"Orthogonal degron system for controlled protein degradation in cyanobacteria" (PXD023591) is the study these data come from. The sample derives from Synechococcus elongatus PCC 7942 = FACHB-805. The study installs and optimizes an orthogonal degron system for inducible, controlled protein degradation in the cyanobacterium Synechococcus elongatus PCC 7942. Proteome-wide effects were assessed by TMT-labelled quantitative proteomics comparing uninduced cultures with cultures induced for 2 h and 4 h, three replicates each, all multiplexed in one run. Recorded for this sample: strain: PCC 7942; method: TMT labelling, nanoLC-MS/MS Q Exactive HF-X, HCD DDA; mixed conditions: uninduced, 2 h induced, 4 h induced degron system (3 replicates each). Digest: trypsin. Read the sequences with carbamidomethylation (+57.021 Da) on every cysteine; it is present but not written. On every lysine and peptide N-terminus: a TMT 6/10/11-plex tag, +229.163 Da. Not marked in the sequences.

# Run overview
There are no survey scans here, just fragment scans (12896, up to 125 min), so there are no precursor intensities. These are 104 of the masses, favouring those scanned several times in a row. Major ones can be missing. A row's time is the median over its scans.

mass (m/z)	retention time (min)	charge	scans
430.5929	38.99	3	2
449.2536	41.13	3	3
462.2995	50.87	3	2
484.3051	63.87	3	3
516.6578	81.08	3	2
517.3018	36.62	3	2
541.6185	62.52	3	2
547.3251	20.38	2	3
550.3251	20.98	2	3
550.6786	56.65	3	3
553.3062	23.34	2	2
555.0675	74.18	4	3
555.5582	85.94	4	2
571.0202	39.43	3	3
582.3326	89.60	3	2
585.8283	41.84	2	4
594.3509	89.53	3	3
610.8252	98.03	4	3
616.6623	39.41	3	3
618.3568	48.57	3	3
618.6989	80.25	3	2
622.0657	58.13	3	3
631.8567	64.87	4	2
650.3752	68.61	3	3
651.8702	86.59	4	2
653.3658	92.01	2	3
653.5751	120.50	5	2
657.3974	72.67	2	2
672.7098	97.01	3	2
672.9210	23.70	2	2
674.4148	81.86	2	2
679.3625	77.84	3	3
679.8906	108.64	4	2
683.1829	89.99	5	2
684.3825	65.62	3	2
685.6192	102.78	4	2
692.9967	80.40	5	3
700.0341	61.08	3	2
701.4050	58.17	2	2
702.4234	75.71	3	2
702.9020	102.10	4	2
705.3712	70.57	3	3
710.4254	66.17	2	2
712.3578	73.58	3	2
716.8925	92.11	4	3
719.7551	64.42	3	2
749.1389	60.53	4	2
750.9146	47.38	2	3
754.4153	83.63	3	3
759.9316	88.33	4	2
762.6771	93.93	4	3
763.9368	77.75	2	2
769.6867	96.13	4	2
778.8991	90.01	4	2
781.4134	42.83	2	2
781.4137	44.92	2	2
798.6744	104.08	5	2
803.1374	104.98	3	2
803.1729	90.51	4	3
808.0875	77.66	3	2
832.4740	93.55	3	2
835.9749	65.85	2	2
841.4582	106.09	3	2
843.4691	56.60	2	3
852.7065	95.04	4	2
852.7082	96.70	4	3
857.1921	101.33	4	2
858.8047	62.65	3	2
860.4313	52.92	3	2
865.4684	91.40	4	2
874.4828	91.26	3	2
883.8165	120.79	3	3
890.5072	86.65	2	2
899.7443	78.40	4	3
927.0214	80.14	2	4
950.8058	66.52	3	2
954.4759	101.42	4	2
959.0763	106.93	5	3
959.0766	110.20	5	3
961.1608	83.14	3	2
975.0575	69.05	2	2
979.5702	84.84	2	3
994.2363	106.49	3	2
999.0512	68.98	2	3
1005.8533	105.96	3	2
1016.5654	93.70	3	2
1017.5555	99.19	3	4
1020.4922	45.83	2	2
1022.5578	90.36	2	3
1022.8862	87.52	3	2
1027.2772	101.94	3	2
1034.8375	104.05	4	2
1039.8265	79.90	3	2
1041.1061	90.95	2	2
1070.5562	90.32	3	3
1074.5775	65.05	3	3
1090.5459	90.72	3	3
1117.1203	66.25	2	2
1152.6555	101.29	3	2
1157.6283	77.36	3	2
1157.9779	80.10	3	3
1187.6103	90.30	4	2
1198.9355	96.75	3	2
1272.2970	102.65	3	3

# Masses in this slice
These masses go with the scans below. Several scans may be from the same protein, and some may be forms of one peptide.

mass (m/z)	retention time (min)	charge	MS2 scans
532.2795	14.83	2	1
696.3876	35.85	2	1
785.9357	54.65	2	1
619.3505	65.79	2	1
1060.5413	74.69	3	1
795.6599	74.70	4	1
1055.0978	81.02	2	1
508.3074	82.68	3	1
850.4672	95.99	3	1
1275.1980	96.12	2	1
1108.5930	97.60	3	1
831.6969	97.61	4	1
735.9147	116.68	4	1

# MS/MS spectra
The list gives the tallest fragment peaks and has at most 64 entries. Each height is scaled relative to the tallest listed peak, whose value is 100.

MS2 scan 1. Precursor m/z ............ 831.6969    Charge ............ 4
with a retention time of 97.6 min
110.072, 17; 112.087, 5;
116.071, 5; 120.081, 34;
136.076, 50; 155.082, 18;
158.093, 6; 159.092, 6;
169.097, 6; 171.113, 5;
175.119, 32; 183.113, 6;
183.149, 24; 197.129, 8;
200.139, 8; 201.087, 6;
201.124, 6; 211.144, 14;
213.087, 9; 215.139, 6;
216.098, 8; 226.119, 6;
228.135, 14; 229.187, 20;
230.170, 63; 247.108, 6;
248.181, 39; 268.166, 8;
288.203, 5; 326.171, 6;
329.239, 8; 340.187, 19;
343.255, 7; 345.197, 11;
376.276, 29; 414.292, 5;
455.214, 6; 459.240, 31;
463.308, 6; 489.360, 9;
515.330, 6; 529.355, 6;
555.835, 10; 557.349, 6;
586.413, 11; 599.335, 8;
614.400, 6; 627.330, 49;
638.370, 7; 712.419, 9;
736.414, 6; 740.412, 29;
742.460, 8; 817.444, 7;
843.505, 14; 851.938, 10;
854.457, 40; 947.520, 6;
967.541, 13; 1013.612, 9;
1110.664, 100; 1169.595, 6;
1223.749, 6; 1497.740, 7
Candidates:
1) NDPAININTAEDPIEYTLPGLTQVQVLR (prob. 0.99)
Peaks accounted for: y10 = 1110.664 | whole tag = 230.170 | immonium Y = 136.076 | b4 = 627.330 | b6 = 854.457 | y1 = 175.119 | b2 = 459.240 | b5 = 740.412 | internal PI-CO = 183.149 | internal PIE = 340.187 | internal PG = 155.082 | internal PI = 211.144 | internal IN = 228.135 | y7 = 843.505 | b7 = 967.541 | y10++ = 555.835 | y9 = 1013.612 | internal DP = 213.087 | a5 = 712.419 | internal LPG = 268.166 | internal NT = 216.098 | a4 = 599.335 | y6 = 742.460 | internal IN-CO = 200.139 | internal TL-H2O = 197.129 | b12 = 1497.740 | y5 = 614.400 | y1-NH3 = 158.093 | internal EDPI = 455.214 | y11 = 1223.749 | internal PA = 169.097 | internal AE = 201.087 | y4 = 515.330 | internal DPI = 326.171 | internal TL = 215.139 | internal GL = 171.113 | y2 = 288.203 | immonium R-NH3 = 112.087

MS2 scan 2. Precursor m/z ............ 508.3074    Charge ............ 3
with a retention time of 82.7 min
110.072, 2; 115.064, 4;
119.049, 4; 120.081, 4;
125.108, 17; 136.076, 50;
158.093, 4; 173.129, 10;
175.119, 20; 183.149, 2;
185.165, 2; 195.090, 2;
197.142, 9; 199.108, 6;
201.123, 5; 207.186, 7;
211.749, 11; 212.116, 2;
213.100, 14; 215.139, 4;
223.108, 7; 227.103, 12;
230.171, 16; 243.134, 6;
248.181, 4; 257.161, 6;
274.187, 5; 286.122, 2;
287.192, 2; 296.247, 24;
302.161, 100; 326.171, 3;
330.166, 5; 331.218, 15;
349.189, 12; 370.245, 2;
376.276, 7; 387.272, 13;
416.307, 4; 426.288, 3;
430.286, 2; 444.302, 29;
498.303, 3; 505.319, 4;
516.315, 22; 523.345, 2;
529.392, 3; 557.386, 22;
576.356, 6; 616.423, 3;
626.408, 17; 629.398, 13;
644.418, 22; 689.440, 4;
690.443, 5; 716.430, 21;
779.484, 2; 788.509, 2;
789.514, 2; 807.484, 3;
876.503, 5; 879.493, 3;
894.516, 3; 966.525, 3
Candidates:
1) TLLSYSLELVR (prob. 0.99)
Peaks accounted for: immonium Y = 136.076 | b2 = 444.302 | y4 = 516.315 | b4 = 644.418 | b3 = 557.386 | y6 = 716.430 | y1 = 175.119 | b4-H2O = 626.408 | whole tag = 230.171 | b1 = 331.218 | y3 = 387.272 | y5 = 629.398 | internal LS-CO = 173.129 | internal LE = 243.134 | y2-NH3 = 257.161 | b6-H2O = 876.503 | internal SLE = 330.166 | y2 = 274.187 | internal LS = 201.123 | internal LE-CO = 215.139 | a2 = 416.307 | y1-NH3 = 158.093 | y8 = 966.525 | a3 = 529.392 | a4 = 616.423 | b5 = 807.484 | y7 = 879.493 | b6 = 894.516 | y4-H2O = 498.303 | b2-H2O = 426.288 | y3-NH3 = 370.245 | a5 = 779.484

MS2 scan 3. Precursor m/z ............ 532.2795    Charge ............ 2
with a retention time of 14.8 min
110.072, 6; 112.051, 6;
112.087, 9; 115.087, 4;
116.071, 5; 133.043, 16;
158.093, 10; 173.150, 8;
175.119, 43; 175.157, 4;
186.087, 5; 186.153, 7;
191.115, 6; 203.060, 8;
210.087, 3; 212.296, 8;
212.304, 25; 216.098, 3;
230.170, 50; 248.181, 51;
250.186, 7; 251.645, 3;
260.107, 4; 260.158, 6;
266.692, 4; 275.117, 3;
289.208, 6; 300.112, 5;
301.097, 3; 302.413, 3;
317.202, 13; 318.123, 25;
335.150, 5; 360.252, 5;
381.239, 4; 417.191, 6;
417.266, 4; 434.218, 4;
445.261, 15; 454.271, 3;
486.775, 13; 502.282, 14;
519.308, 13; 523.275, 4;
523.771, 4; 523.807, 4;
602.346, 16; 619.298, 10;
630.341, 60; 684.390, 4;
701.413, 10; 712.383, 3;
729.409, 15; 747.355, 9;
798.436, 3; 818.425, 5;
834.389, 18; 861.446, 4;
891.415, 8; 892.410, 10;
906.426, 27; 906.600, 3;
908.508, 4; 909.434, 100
Candidates:
1) SQGQVCR (prob. 0.99)
Peaks accounted for: b4 = 630.341 | whole tag = 230.170 | y1 = 175.119 | y2-NH3 = 318.123 | immonium C(cam) = 133.043 | a4 = 602.346 | b5 = 729.409 | b2 = 445.261 | b3 = 502.282 | b1 = 317.202 | y5 = 619.298 | y1-NH3 = 158.093 | a5 = 701.413 | y6 = 747.355 | immonium R-NH3 = 112.087 | a1 = 289.208 | y3-NH3 = 417.191 | y2 = 335.150 | precursor-NH3++ = 523.771 | y3 = 434.218 | a2 = 417.266 | precursor-H2O++ = 523.275 | b5-NH3 = 712.383

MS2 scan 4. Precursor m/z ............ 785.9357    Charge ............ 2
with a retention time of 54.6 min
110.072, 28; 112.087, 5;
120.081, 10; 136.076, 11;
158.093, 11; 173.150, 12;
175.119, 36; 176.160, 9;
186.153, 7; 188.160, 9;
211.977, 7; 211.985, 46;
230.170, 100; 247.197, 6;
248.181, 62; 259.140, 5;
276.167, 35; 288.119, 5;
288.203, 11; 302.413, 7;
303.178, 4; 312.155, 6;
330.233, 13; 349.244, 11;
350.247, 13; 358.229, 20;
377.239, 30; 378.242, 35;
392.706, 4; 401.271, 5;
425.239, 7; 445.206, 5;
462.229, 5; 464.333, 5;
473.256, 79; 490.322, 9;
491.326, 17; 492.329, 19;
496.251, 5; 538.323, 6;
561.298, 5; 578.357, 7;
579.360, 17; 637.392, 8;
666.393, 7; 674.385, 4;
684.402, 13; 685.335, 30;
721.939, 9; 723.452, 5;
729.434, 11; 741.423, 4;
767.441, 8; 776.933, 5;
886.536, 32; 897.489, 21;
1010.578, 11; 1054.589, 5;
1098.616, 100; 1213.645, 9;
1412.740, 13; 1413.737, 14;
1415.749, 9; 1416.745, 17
Candidates:
1) QDPDVILVGETR (prob. 0.99)
Peaks accounted for: whole tag = 230.170 | y10 = 1098.616 | b2 = 473.256 | y1 = 175.119 | y2 = 276.167 | y8 = 886.536 | b4 = 685.335 | b6 = 897.489 | b1 = 358.229 | a1 = 330.233 | b7 = 1010.578 | y1-NH3 = 158.093 | y11 = 1213.645 | internal PDVILV = 637.392 | internal PDVI = 425.239 | internal PDVIL = 538.323 | internal PDV = 312.155 | immonium R-NH3 = 112.087 | y5 = 561.298 | y4-NH3 = 445.206 | internal GET = 288.119 | precursor-H2O++ = 776.933 | y4 = 462.229 | y2-NH3 = 259.140 | y6 = 674.385

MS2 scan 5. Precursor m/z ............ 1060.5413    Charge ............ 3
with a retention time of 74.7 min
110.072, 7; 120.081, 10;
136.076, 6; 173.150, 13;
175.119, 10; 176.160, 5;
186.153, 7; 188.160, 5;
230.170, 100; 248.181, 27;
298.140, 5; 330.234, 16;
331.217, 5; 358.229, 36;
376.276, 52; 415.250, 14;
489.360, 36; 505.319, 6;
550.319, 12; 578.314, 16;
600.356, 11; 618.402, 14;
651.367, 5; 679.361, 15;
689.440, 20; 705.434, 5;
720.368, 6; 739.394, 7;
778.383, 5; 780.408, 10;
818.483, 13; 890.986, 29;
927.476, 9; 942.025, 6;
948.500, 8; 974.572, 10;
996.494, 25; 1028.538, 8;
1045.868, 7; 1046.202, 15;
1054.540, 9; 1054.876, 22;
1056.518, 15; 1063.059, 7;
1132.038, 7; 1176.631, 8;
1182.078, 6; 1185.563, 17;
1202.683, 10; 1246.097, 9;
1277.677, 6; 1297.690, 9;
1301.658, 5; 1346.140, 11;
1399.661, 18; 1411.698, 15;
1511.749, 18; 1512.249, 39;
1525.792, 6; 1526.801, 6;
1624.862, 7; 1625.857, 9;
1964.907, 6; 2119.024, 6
Candidates:
1) QGYTTFEEVDRVTFTDSGVEAELK (prob. 0.99)
Peaks accounted for: whole tag = 230.170 | y1 = 376.276 | b1 = 358.229 | y2 = 489.360 | y14++ = 890.986 | precursor-NH3+++ = 1054.876 | y4 = 689.440 | b10 = 1399.661 | b8 = 1185.563 | b3 = 578.314 | a1 = 330.234 | y23++ = 1411.698 | b7 = 1056.518 | b4 = 679.361 | b2 = 415.250 | y3 = 618.402 | y5 = 818.483 | a3 = 550.319 | b22++ = 1346.140 | b5 = 780.408 | y7 = 974.572 | immonium F = 120.081 | b20++ = 1246.097 | precursor-H2O+++ = 1054.540 | b6 = 927.476 | y13 isotope = 1625.857 | y9 = 1176.631 | y15++ = 948.500 | y13 = 1624.862 | b18++ = 1132.038 | y10 = 1277.677 | y12 isotope = 1526.801 | b16 = 2119.024 | immonium Y = 136.076 | y12 = 1525.792 | y21++ = 1301.658 | b11++ = 778.383 | a4 = 651.367

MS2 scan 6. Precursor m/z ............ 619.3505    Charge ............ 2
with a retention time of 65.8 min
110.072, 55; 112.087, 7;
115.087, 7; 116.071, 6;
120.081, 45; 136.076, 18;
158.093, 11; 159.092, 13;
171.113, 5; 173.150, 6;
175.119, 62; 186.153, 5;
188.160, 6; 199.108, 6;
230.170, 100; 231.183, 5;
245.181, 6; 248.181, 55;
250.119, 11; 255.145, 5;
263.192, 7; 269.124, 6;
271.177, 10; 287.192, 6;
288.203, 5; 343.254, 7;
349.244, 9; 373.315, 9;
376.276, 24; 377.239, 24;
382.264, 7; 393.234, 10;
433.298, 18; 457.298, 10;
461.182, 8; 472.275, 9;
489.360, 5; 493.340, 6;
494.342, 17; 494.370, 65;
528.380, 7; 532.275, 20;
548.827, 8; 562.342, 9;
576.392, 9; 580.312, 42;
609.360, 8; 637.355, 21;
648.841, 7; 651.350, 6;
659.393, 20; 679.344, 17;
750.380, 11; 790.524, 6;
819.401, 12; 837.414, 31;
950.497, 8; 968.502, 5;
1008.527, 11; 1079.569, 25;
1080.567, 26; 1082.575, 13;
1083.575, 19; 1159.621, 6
Candidates:
1) GMNFASILR (prob. 0.99)
Peaks accounted for: whole tag = 230.170 | y1 = 175.119 | immonium F = 120.081 | b6 = 837.414 | b3 = 532.275 | b4 = 679.344 | b6-H2O = 819.401 | y1-NH3 = 158.093 | b5 = 750.380 | y2-NH3 = 271.177 | b7 = 950.497 | immonium R-NH3 = 112.087 | b1 = 287.192 | a4 = 651.350 | y2 = 288.203

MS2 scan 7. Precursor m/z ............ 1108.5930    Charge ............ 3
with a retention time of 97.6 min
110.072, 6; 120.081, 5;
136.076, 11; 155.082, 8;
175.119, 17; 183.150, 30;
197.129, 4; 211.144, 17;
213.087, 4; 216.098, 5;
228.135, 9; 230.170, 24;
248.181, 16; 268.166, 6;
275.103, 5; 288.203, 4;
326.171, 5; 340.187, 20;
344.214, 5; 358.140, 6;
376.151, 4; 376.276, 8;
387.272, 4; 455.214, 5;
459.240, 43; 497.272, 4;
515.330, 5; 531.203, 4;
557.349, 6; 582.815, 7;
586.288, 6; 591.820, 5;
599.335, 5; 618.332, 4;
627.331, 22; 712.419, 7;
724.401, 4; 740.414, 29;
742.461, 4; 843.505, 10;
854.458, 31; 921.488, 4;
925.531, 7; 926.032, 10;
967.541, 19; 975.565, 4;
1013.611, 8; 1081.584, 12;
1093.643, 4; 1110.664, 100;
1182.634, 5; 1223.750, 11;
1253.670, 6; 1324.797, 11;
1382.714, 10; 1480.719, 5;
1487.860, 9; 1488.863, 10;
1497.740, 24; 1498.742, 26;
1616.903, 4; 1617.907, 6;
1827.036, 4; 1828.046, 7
The same neutral mass as scan 1, in a different charge state and at about the same time. Shared peaks include scan 1's y1, y2, y4, y6, y7, y9, y10 and y11.
Candidates:
1) NDPAININTAEDPIEYTLPGLTQVQVLR (prob. 0.99)
Peaks accounted for: y10 = 1110.664 | b2 = 459.240 | b6 = 854.458 | internal PI-CO = 183.150 | b5 = 740.414 | b12 isotope = 1498.742 | whole tag = 230.170 | b12 = 1497.740 | b4 = 627.331 | internal PIE = 340.187 | b7 = 967.541 | y1 = 175.119 | internal PI = 211.144 | b8 = 1081.584 | y11 = 1223.750 | immonium Y = 136.076 | y12 = 1324.797 | y13 isotope = 1488.863 | b11 = 1382.714 | y7 = 843.505 | y13 = 1487.860 | internal IN = 228.135 | y9 = 1013.611 | internal PG = 155.082 | y16 isotope = 1828.046 | a5 = 712.419 | internal LPG = 268.166 | y14 isotope = 1617.907 | b10 = 1253.670 | internal EDPI = 455.214 | y4 = 515.330 | a4 = 599.335 | internal DPI = 326.171 | b9 = 1182.634 | internal NT = 216.098 | b1 = 344.214 | b12-NH3 = 1480.719 | y2 = 288.203 | y16 = 1827.036 | y10-NH3 = 1093.643 | y3 = 387.272 | internal PGLTQ = 497.272 | internal DP = 213.087 | y6 = 742.461 | y14 = 1616.903

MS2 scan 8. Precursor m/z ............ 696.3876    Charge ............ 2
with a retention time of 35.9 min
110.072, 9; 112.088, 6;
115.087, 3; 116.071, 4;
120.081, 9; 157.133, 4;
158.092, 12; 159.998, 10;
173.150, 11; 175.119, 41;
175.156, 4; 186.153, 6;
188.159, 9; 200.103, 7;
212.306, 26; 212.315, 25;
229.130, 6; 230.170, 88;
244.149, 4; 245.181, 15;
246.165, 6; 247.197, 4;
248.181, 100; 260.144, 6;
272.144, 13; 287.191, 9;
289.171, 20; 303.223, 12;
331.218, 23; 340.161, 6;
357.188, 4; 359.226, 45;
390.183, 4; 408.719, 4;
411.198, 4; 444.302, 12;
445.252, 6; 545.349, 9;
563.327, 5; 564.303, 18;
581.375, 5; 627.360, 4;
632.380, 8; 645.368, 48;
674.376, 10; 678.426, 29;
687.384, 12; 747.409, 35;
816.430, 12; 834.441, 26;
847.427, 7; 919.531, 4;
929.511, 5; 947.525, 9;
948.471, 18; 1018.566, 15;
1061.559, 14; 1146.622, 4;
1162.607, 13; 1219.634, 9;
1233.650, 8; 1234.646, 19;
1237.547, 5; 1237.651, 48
Candidates:
1) TLTSDSLAQAR (prob. 0.99)
Peaks accounted for: whole tag = 230.170 | y6 = 645.368 | y1 = 175.119 | b5 = 747.409 | b6 = 834.441 | b1 = 331.218 | y9 = 948.471 | b8 = 1018.566 | y10 = 1061.559 | b2 = 444.302 | a1 = 303.223 | y1-NH3 = 158.092 | precursor-H2O++ = 687.384 | b6-H2O = 816.430 | b7 = 947.525 | b3 = 545.349 | b4 = 632.380 | y8 = 847.427 | y4 = 445.252 | immonium R-NH3 = 112.088 | y2-NH3 = 229.130 | b7-H2O = 929.511 | b9 = 1146.622 | y3-NH3 = 357.188 | y6-H2O = 627.360 | a7 = 919.531

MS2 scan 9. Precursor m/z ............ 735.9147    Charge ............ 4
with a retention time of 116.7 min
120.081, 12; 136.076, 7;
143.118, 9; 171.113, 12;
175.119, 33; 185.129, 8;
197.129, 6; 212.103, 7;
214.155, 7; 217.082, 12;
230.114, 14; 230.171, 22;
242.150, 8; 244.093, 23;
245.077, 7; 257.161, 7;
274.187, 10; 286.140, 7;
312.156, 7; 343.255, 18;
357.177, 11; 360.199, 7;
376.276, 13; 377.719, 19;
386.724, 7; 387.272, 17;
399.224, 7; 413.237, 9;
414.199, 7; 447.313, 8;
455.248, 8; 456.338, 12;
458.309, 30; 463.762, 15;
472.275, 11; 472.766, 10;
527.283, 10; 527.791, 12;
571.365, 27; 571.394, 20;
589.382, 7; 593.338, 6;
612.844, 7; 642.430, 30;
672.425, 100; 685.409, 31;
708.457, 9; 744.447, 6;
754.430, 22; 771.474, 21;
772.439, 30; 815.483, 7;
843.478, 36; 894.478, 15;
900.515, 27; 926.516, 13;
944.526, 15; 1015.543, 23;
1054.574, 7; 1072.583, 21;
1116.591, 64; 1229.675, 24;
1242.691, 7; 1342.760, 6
Candidates:
1) LLDNSATQLGLDQLITDEEALALVR (prob. 0.90)
Peaks accounted for: y10 = 1116.591 | b6 = 843.478 | y1 = 175.119 | b4 = 685.409 | y6 = 642.430 | b5 = 772.439 | y4 = 458.309 | b3 = 571.365 | y8 = 900.515 | y11 = 1229.675 | y9 = 1015.543 | internal DQ = 244.093 | b5-H2O = 754.430 | whole tag = 230.171 | b8 = 1072.583 | y7 = 771.474 | y5 = 571.394 | b1 = 343.255 | y3 = 387.272 | b7 = 944.526 | internal TQ = 230.114 | b7-H2O = 926.516 | internal TD = 217.082 | internal LG = 171.113 | b2 = 456.338 | internal LDQ = 357.177 | y2 = 274.187 | internal LG-CO = 143.118 | internal QL = 242.150 | internal AL = 185.129 | internal TQ-H2O = 212.103 | internal QL-CO = 214.155 | internal GLDQ = 414.199 | a6 = 815.483 | internal GLD = 286.140 | internal LGLD = 399.224 | b8-H2O = 1054.574 | internal DE = 245.077 | y2-NH3 = 257.161 | b10 = 1242.691 | y12 = 1342.760 | a5 = 744.447

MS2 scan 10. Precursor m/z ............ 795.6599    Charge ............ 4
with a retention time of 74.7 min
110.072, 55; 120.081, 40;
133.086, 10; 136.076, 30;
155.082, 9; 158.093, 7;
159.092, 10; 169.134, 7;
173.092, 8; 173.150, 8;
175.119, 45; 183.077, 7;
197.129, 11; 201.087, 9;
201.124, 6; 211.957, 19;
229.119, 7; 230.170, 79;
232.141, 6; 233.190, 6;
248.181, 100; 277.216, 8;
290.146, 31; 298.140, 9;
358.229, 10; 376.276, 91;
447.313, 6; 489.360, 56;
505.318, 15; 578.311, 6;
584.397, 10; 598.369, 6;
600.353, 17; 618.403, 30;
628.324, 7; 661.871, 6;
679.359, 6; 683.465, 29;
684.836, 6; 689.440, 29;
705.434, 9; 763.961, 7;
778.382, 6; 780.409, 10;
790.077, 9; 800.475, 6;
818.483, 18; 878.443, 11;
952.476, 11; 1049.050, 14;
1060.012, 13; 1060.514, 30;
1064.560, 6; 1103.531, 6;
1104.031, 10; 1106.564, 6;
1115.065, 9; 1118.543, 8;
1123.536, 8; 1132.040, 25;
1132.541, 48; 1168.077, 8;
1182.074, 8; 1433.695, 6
Same neutral mass as scan 5, in a different charge state and at about the same time. The peaks in common include scan 5's b5, b11++, b18++, y1, y2, y3, y4 and y5.
Candidates:
1) QGYTTFEEVDRVTFTDSGVEAELK (prob. 0.99)
Peaks accounted for: y1 = 376.276 | whole tag = 230.170 | y2 = 489.360 | b18++ isotope = 1132.541 | immonium F = 120.081 | y3 = 618.403 | b16++ isotope = 1060.514 | immonium Y = 136.076 | y4 = 689.440 | b18++ = 1132.040 | y5 = 818.483 | b16++ = 1060.012 | b13++ = 878.443 | b17++ isotope = 1104.031 | b5 = 780.409 | b1 = 358.229 | b18-NH3++ = 1123.536 | b17++ = 1103.531 | b11++ = 778.382 | y5-H2O = 800.475 | b3 = 578.311 | b4 = 679.359

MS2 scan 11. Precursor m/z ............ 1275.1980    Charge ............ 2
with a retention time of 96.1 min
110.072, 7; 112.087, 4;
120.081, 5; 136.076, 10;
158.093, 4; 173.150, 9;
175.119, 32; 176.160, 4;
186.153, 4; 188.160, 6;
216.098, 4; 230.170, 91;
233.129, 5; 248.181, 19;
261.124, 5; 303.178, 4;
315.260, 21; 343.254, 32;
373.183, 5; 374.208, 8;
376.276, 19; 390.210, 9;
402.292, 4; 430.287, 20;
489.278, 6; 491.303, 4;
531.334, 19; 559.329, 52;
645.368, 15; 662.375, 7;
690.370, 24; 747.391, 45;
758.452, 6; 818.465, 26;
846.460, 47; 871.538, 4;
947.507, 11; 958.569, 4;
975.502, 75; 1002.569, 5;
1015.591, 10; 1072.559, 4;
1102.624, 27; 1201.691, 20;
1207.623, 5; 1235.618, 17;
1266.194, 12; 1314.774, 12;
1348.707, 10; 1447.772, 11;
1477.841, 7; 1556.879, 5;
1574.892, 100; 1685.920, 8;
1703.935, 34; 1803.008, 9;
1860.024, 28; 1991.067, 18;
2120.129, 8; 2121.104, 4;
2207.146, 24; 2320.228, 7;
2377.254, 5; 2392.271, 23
Candidates:
1) LSEMGVEPYLVSGSLIGVVSQR (prob. 0.99)
Peaks accounted for: y15 = 1574.892 | whole tag = 230.170 | b7 = 975.502 | b3 = 559.329 | b6 = 846.460 | b5 = 747.391 | y16 = 1703.935 | y1 = 175.119 | b1 = 343.254 | y18 = 1860.024 | y11 = 1102.624 | a6 = 818.465 | b4 = 690.370 | y21 = 2207.146 | a1 = 315.260 | b2 = 430.287 | y12 = 1201.691 | a3 = 531.334 | y19 = 1991.067 | b9 = 1235.618 | y6 = 645.368 | y13 = 1314.774 | precursor-H2O++ = 1266.194 | a7 = 947.507 | b11 = 1447.772 | b10 = 1348.707 | immonium Y = 136.076 | y10 = 1015.591 | y3 = 390.210 | y17 = 1803.008 | y16-H2O = 1685.920 | internal PYL = 374.208 | a4 = 662.375 | y14 = 1477.841 | y4 = 489.278 | y7 = 758.452 | a9 = 1207.623 | y3-NH3 = 373.183 | internal PY = 261.124 | internal PY-CO = 233.129 | y15-H2O = 1556.879 | y8 = 871.538 | y2 = 303.178 | internal SQ = 216.098 | y9 = 958.569 | y1-NH3 = 158.093 | immonium R-NH3 = 112.087 | b8 = 1072.559 | a2 = 402.292

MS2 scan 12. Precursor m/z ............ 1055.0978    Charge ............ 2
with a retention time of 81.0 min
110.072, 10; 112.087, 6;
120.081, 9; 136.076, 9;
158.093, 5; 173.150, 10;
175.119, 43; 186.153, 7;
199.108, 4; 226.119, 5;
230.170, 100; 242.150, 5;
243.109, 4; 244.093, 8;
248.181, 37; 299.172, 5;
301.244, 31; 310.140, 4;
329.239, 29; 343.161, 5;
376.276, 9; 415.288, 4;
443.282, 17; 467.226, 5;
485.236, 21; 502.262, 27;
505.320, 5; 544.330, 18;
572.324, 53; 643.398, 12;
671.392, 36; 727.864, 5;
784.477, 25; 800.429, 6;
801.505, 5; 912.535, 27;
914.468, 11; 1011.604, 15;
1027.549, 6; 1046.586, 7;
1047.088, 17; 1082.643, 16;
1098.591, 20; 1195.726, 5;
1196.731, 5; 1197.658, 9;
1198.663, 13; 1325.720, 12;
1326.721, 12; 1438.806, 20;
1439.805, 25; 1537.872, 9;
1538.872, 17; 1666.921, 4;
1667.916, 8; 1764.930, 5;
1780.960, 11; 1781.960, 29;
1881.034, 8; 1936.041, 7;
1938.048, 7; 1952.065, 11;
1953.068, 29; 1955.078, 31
Candidates:
1) VNEVLQVAINQGLPTER (prob. 0.99)
Peaks accounted for: whole tag = 230.170 | b3 = 572.324 | y1 = 175.119 | b4 = 671.392 | a1 = 301.244 | b1 = 329.239 | b6 = 912.535 | y4 = 502.262 | b5 = 784.477 | y13 isotope = 1439.805 | y4-NH3 = 485.236 | y10 = 1098.591 | y13 = 1438.806 | a3 = 544.330 | b2 = 443.282 | b8 = 1082.643 | b7 = 1011.604 | y11 isotope = 1198.663 | y12 isotope = 1326.721 | y12 = 1325.720 | a4 = 643.398 | y16 = 1780.960 | y8 = 914.468 | y11 = 1197.658 | y14 = 1537.872 | internal NE = 244.093 | y15 isotope = 1667.916 | precursor-NH3++ = 1046.586 | y9 = 1027.549 | y7 = 800.429 | immonium R-NH3 = 112.087 | internal NEV = 343.161 | y1-NH3 = 158.093 | b9 isotope = 1196.731 | internal LQ = 242.150 | b9 = 1195.726 | internal QVA = 299.172 | internal PT = 199.108 | internal NQ = 243.109 | y15 = 1666.921 | a2 = 415.288

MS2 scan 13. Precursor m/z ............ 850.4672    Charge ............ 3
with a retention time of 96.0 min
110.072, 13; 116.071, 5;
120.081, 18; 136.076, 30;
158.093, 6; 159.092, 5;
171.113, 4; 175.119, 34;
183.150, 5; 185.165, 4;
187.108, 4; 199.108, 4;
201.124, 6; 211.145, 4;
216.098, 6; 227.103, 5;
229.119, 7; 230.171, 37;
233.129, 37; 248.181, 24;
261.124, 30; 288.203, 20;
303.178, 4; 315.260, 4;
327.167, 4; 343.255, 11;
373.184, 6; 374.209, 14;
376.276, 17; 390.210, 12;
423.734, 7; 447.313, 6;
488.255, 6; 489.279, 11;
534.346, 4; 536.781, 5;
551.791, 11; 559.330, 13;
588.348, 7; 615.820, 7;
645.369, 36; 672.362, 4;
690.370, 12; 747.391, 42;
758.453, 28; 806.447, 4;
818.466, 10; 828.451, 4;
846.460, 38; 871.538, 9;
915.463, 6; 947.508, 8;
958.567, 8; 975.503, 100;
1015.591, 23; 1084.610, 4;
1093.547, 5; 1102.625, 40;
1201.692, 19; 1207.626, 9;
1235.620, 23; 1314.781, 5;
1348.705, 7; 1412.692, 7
Same neutral mass as scan 11, at another charge and at about the same time. Recurring here: scan 11's y6, y7, y8, y9, y10, y11, y12 and y13.
Candidates:
1) LSEMGVEPYLVSGSLIGVVSQR (prob. 0.99)
Peaks accounted for: b7 = 975.503 | b5 = 747.391 | y11 = 1102.625 | b6 = 846.460 | whole tag = 230.171 | internal PY-CO = 233.129 | y6 = 645.369 | y1 = 175.119 | internal PY = 261.124 | immonium Y = 136.076 | y7 = 758.453 | y10 = 1015.591 | b9 = 1235.620 | y12 = 1201.692 | internal PYL = 374.209 | b3 = 559.330 | y3 = 390.210 | b4 = 690.370 | y4 = 489.279 | b1 = 343.255 | a6 = 818.466 | y8 = 871.538 | a9 = 1207.626 | y9 = 958.567 | a7 = 947.508 | internal VE = 229.119 | b10 = 1348.705 | y5 = 588.348 | y3-NH3 = 373.184 | internal SL = 201.124 | internal SQ = 216.098 | y1-NH3 = 158.093 | internal EP = 227.103 | y13 = 1314.781 | y2 = 303.178 | internal VS = 187.108 | b6-H2O = 828.451 | internal IG = 171.113 | b4-H2O = 672.362 | y11-H2O = 1084.610 | a1 = 315.260 | internal EP-CO = 199.108

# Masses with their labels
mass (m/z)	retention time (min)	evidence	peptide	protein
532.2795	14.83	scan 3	SQGQVCR	ATPase (Q31LG8)
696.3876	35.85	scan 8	TLTSDSLAQAR	ATPase (Q31LG8)
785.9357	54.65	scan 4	QDPDVILVGETR	ATPase (Q31LG8)
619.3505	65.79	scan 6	GMNFASILR	ATPase (Q31LG8)
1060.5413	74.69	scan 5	QGYTTFEEVDRVTFTDSGVEAELK	ATPase (Q31LG8)
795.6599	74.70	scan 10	QGYTTFEEVDRVTFTDSGVEAELK	ATPase (Q31LG8)
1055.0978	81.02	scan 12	VNEVLQVAINQGLPTER	ATPase (Q31LG8)
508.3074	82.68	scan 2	TLLSYSLELVR	ATPase (Q31LG8)
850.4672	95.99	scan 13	LSEMGVEPYLVSGSLIGVVSQR	ATPase (Q31LG8)
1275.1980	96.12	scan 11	LSEMGVEPYLVSGSLIGVVSQR	ATPase (Q31LG8)
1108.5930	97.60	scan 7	NDPAININTAEDPIEYTLPGLTQVQVLR	ATPase (Q31LG8)
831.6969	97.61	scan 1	NDPAININTAEDPIEYTLPGLTQVQVLR	ATPase (Q31LG8)
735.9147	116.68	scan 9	LLDNSATQLGLDQLITDEEALALVR	ATPase (Q31LG8)

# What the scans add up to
- Scans 1, 2, 3, 4, 5, 6, 7, 8, 9, 10, 11, 12 and 13: 10 peptides of ATPase (Synpcc7942_2071, Q31LG8). These scans cover residues 330-354, 386-413, 416-424, 429-440, 474-495, 535-552, 571-587 and 599-633 of its 666 residues.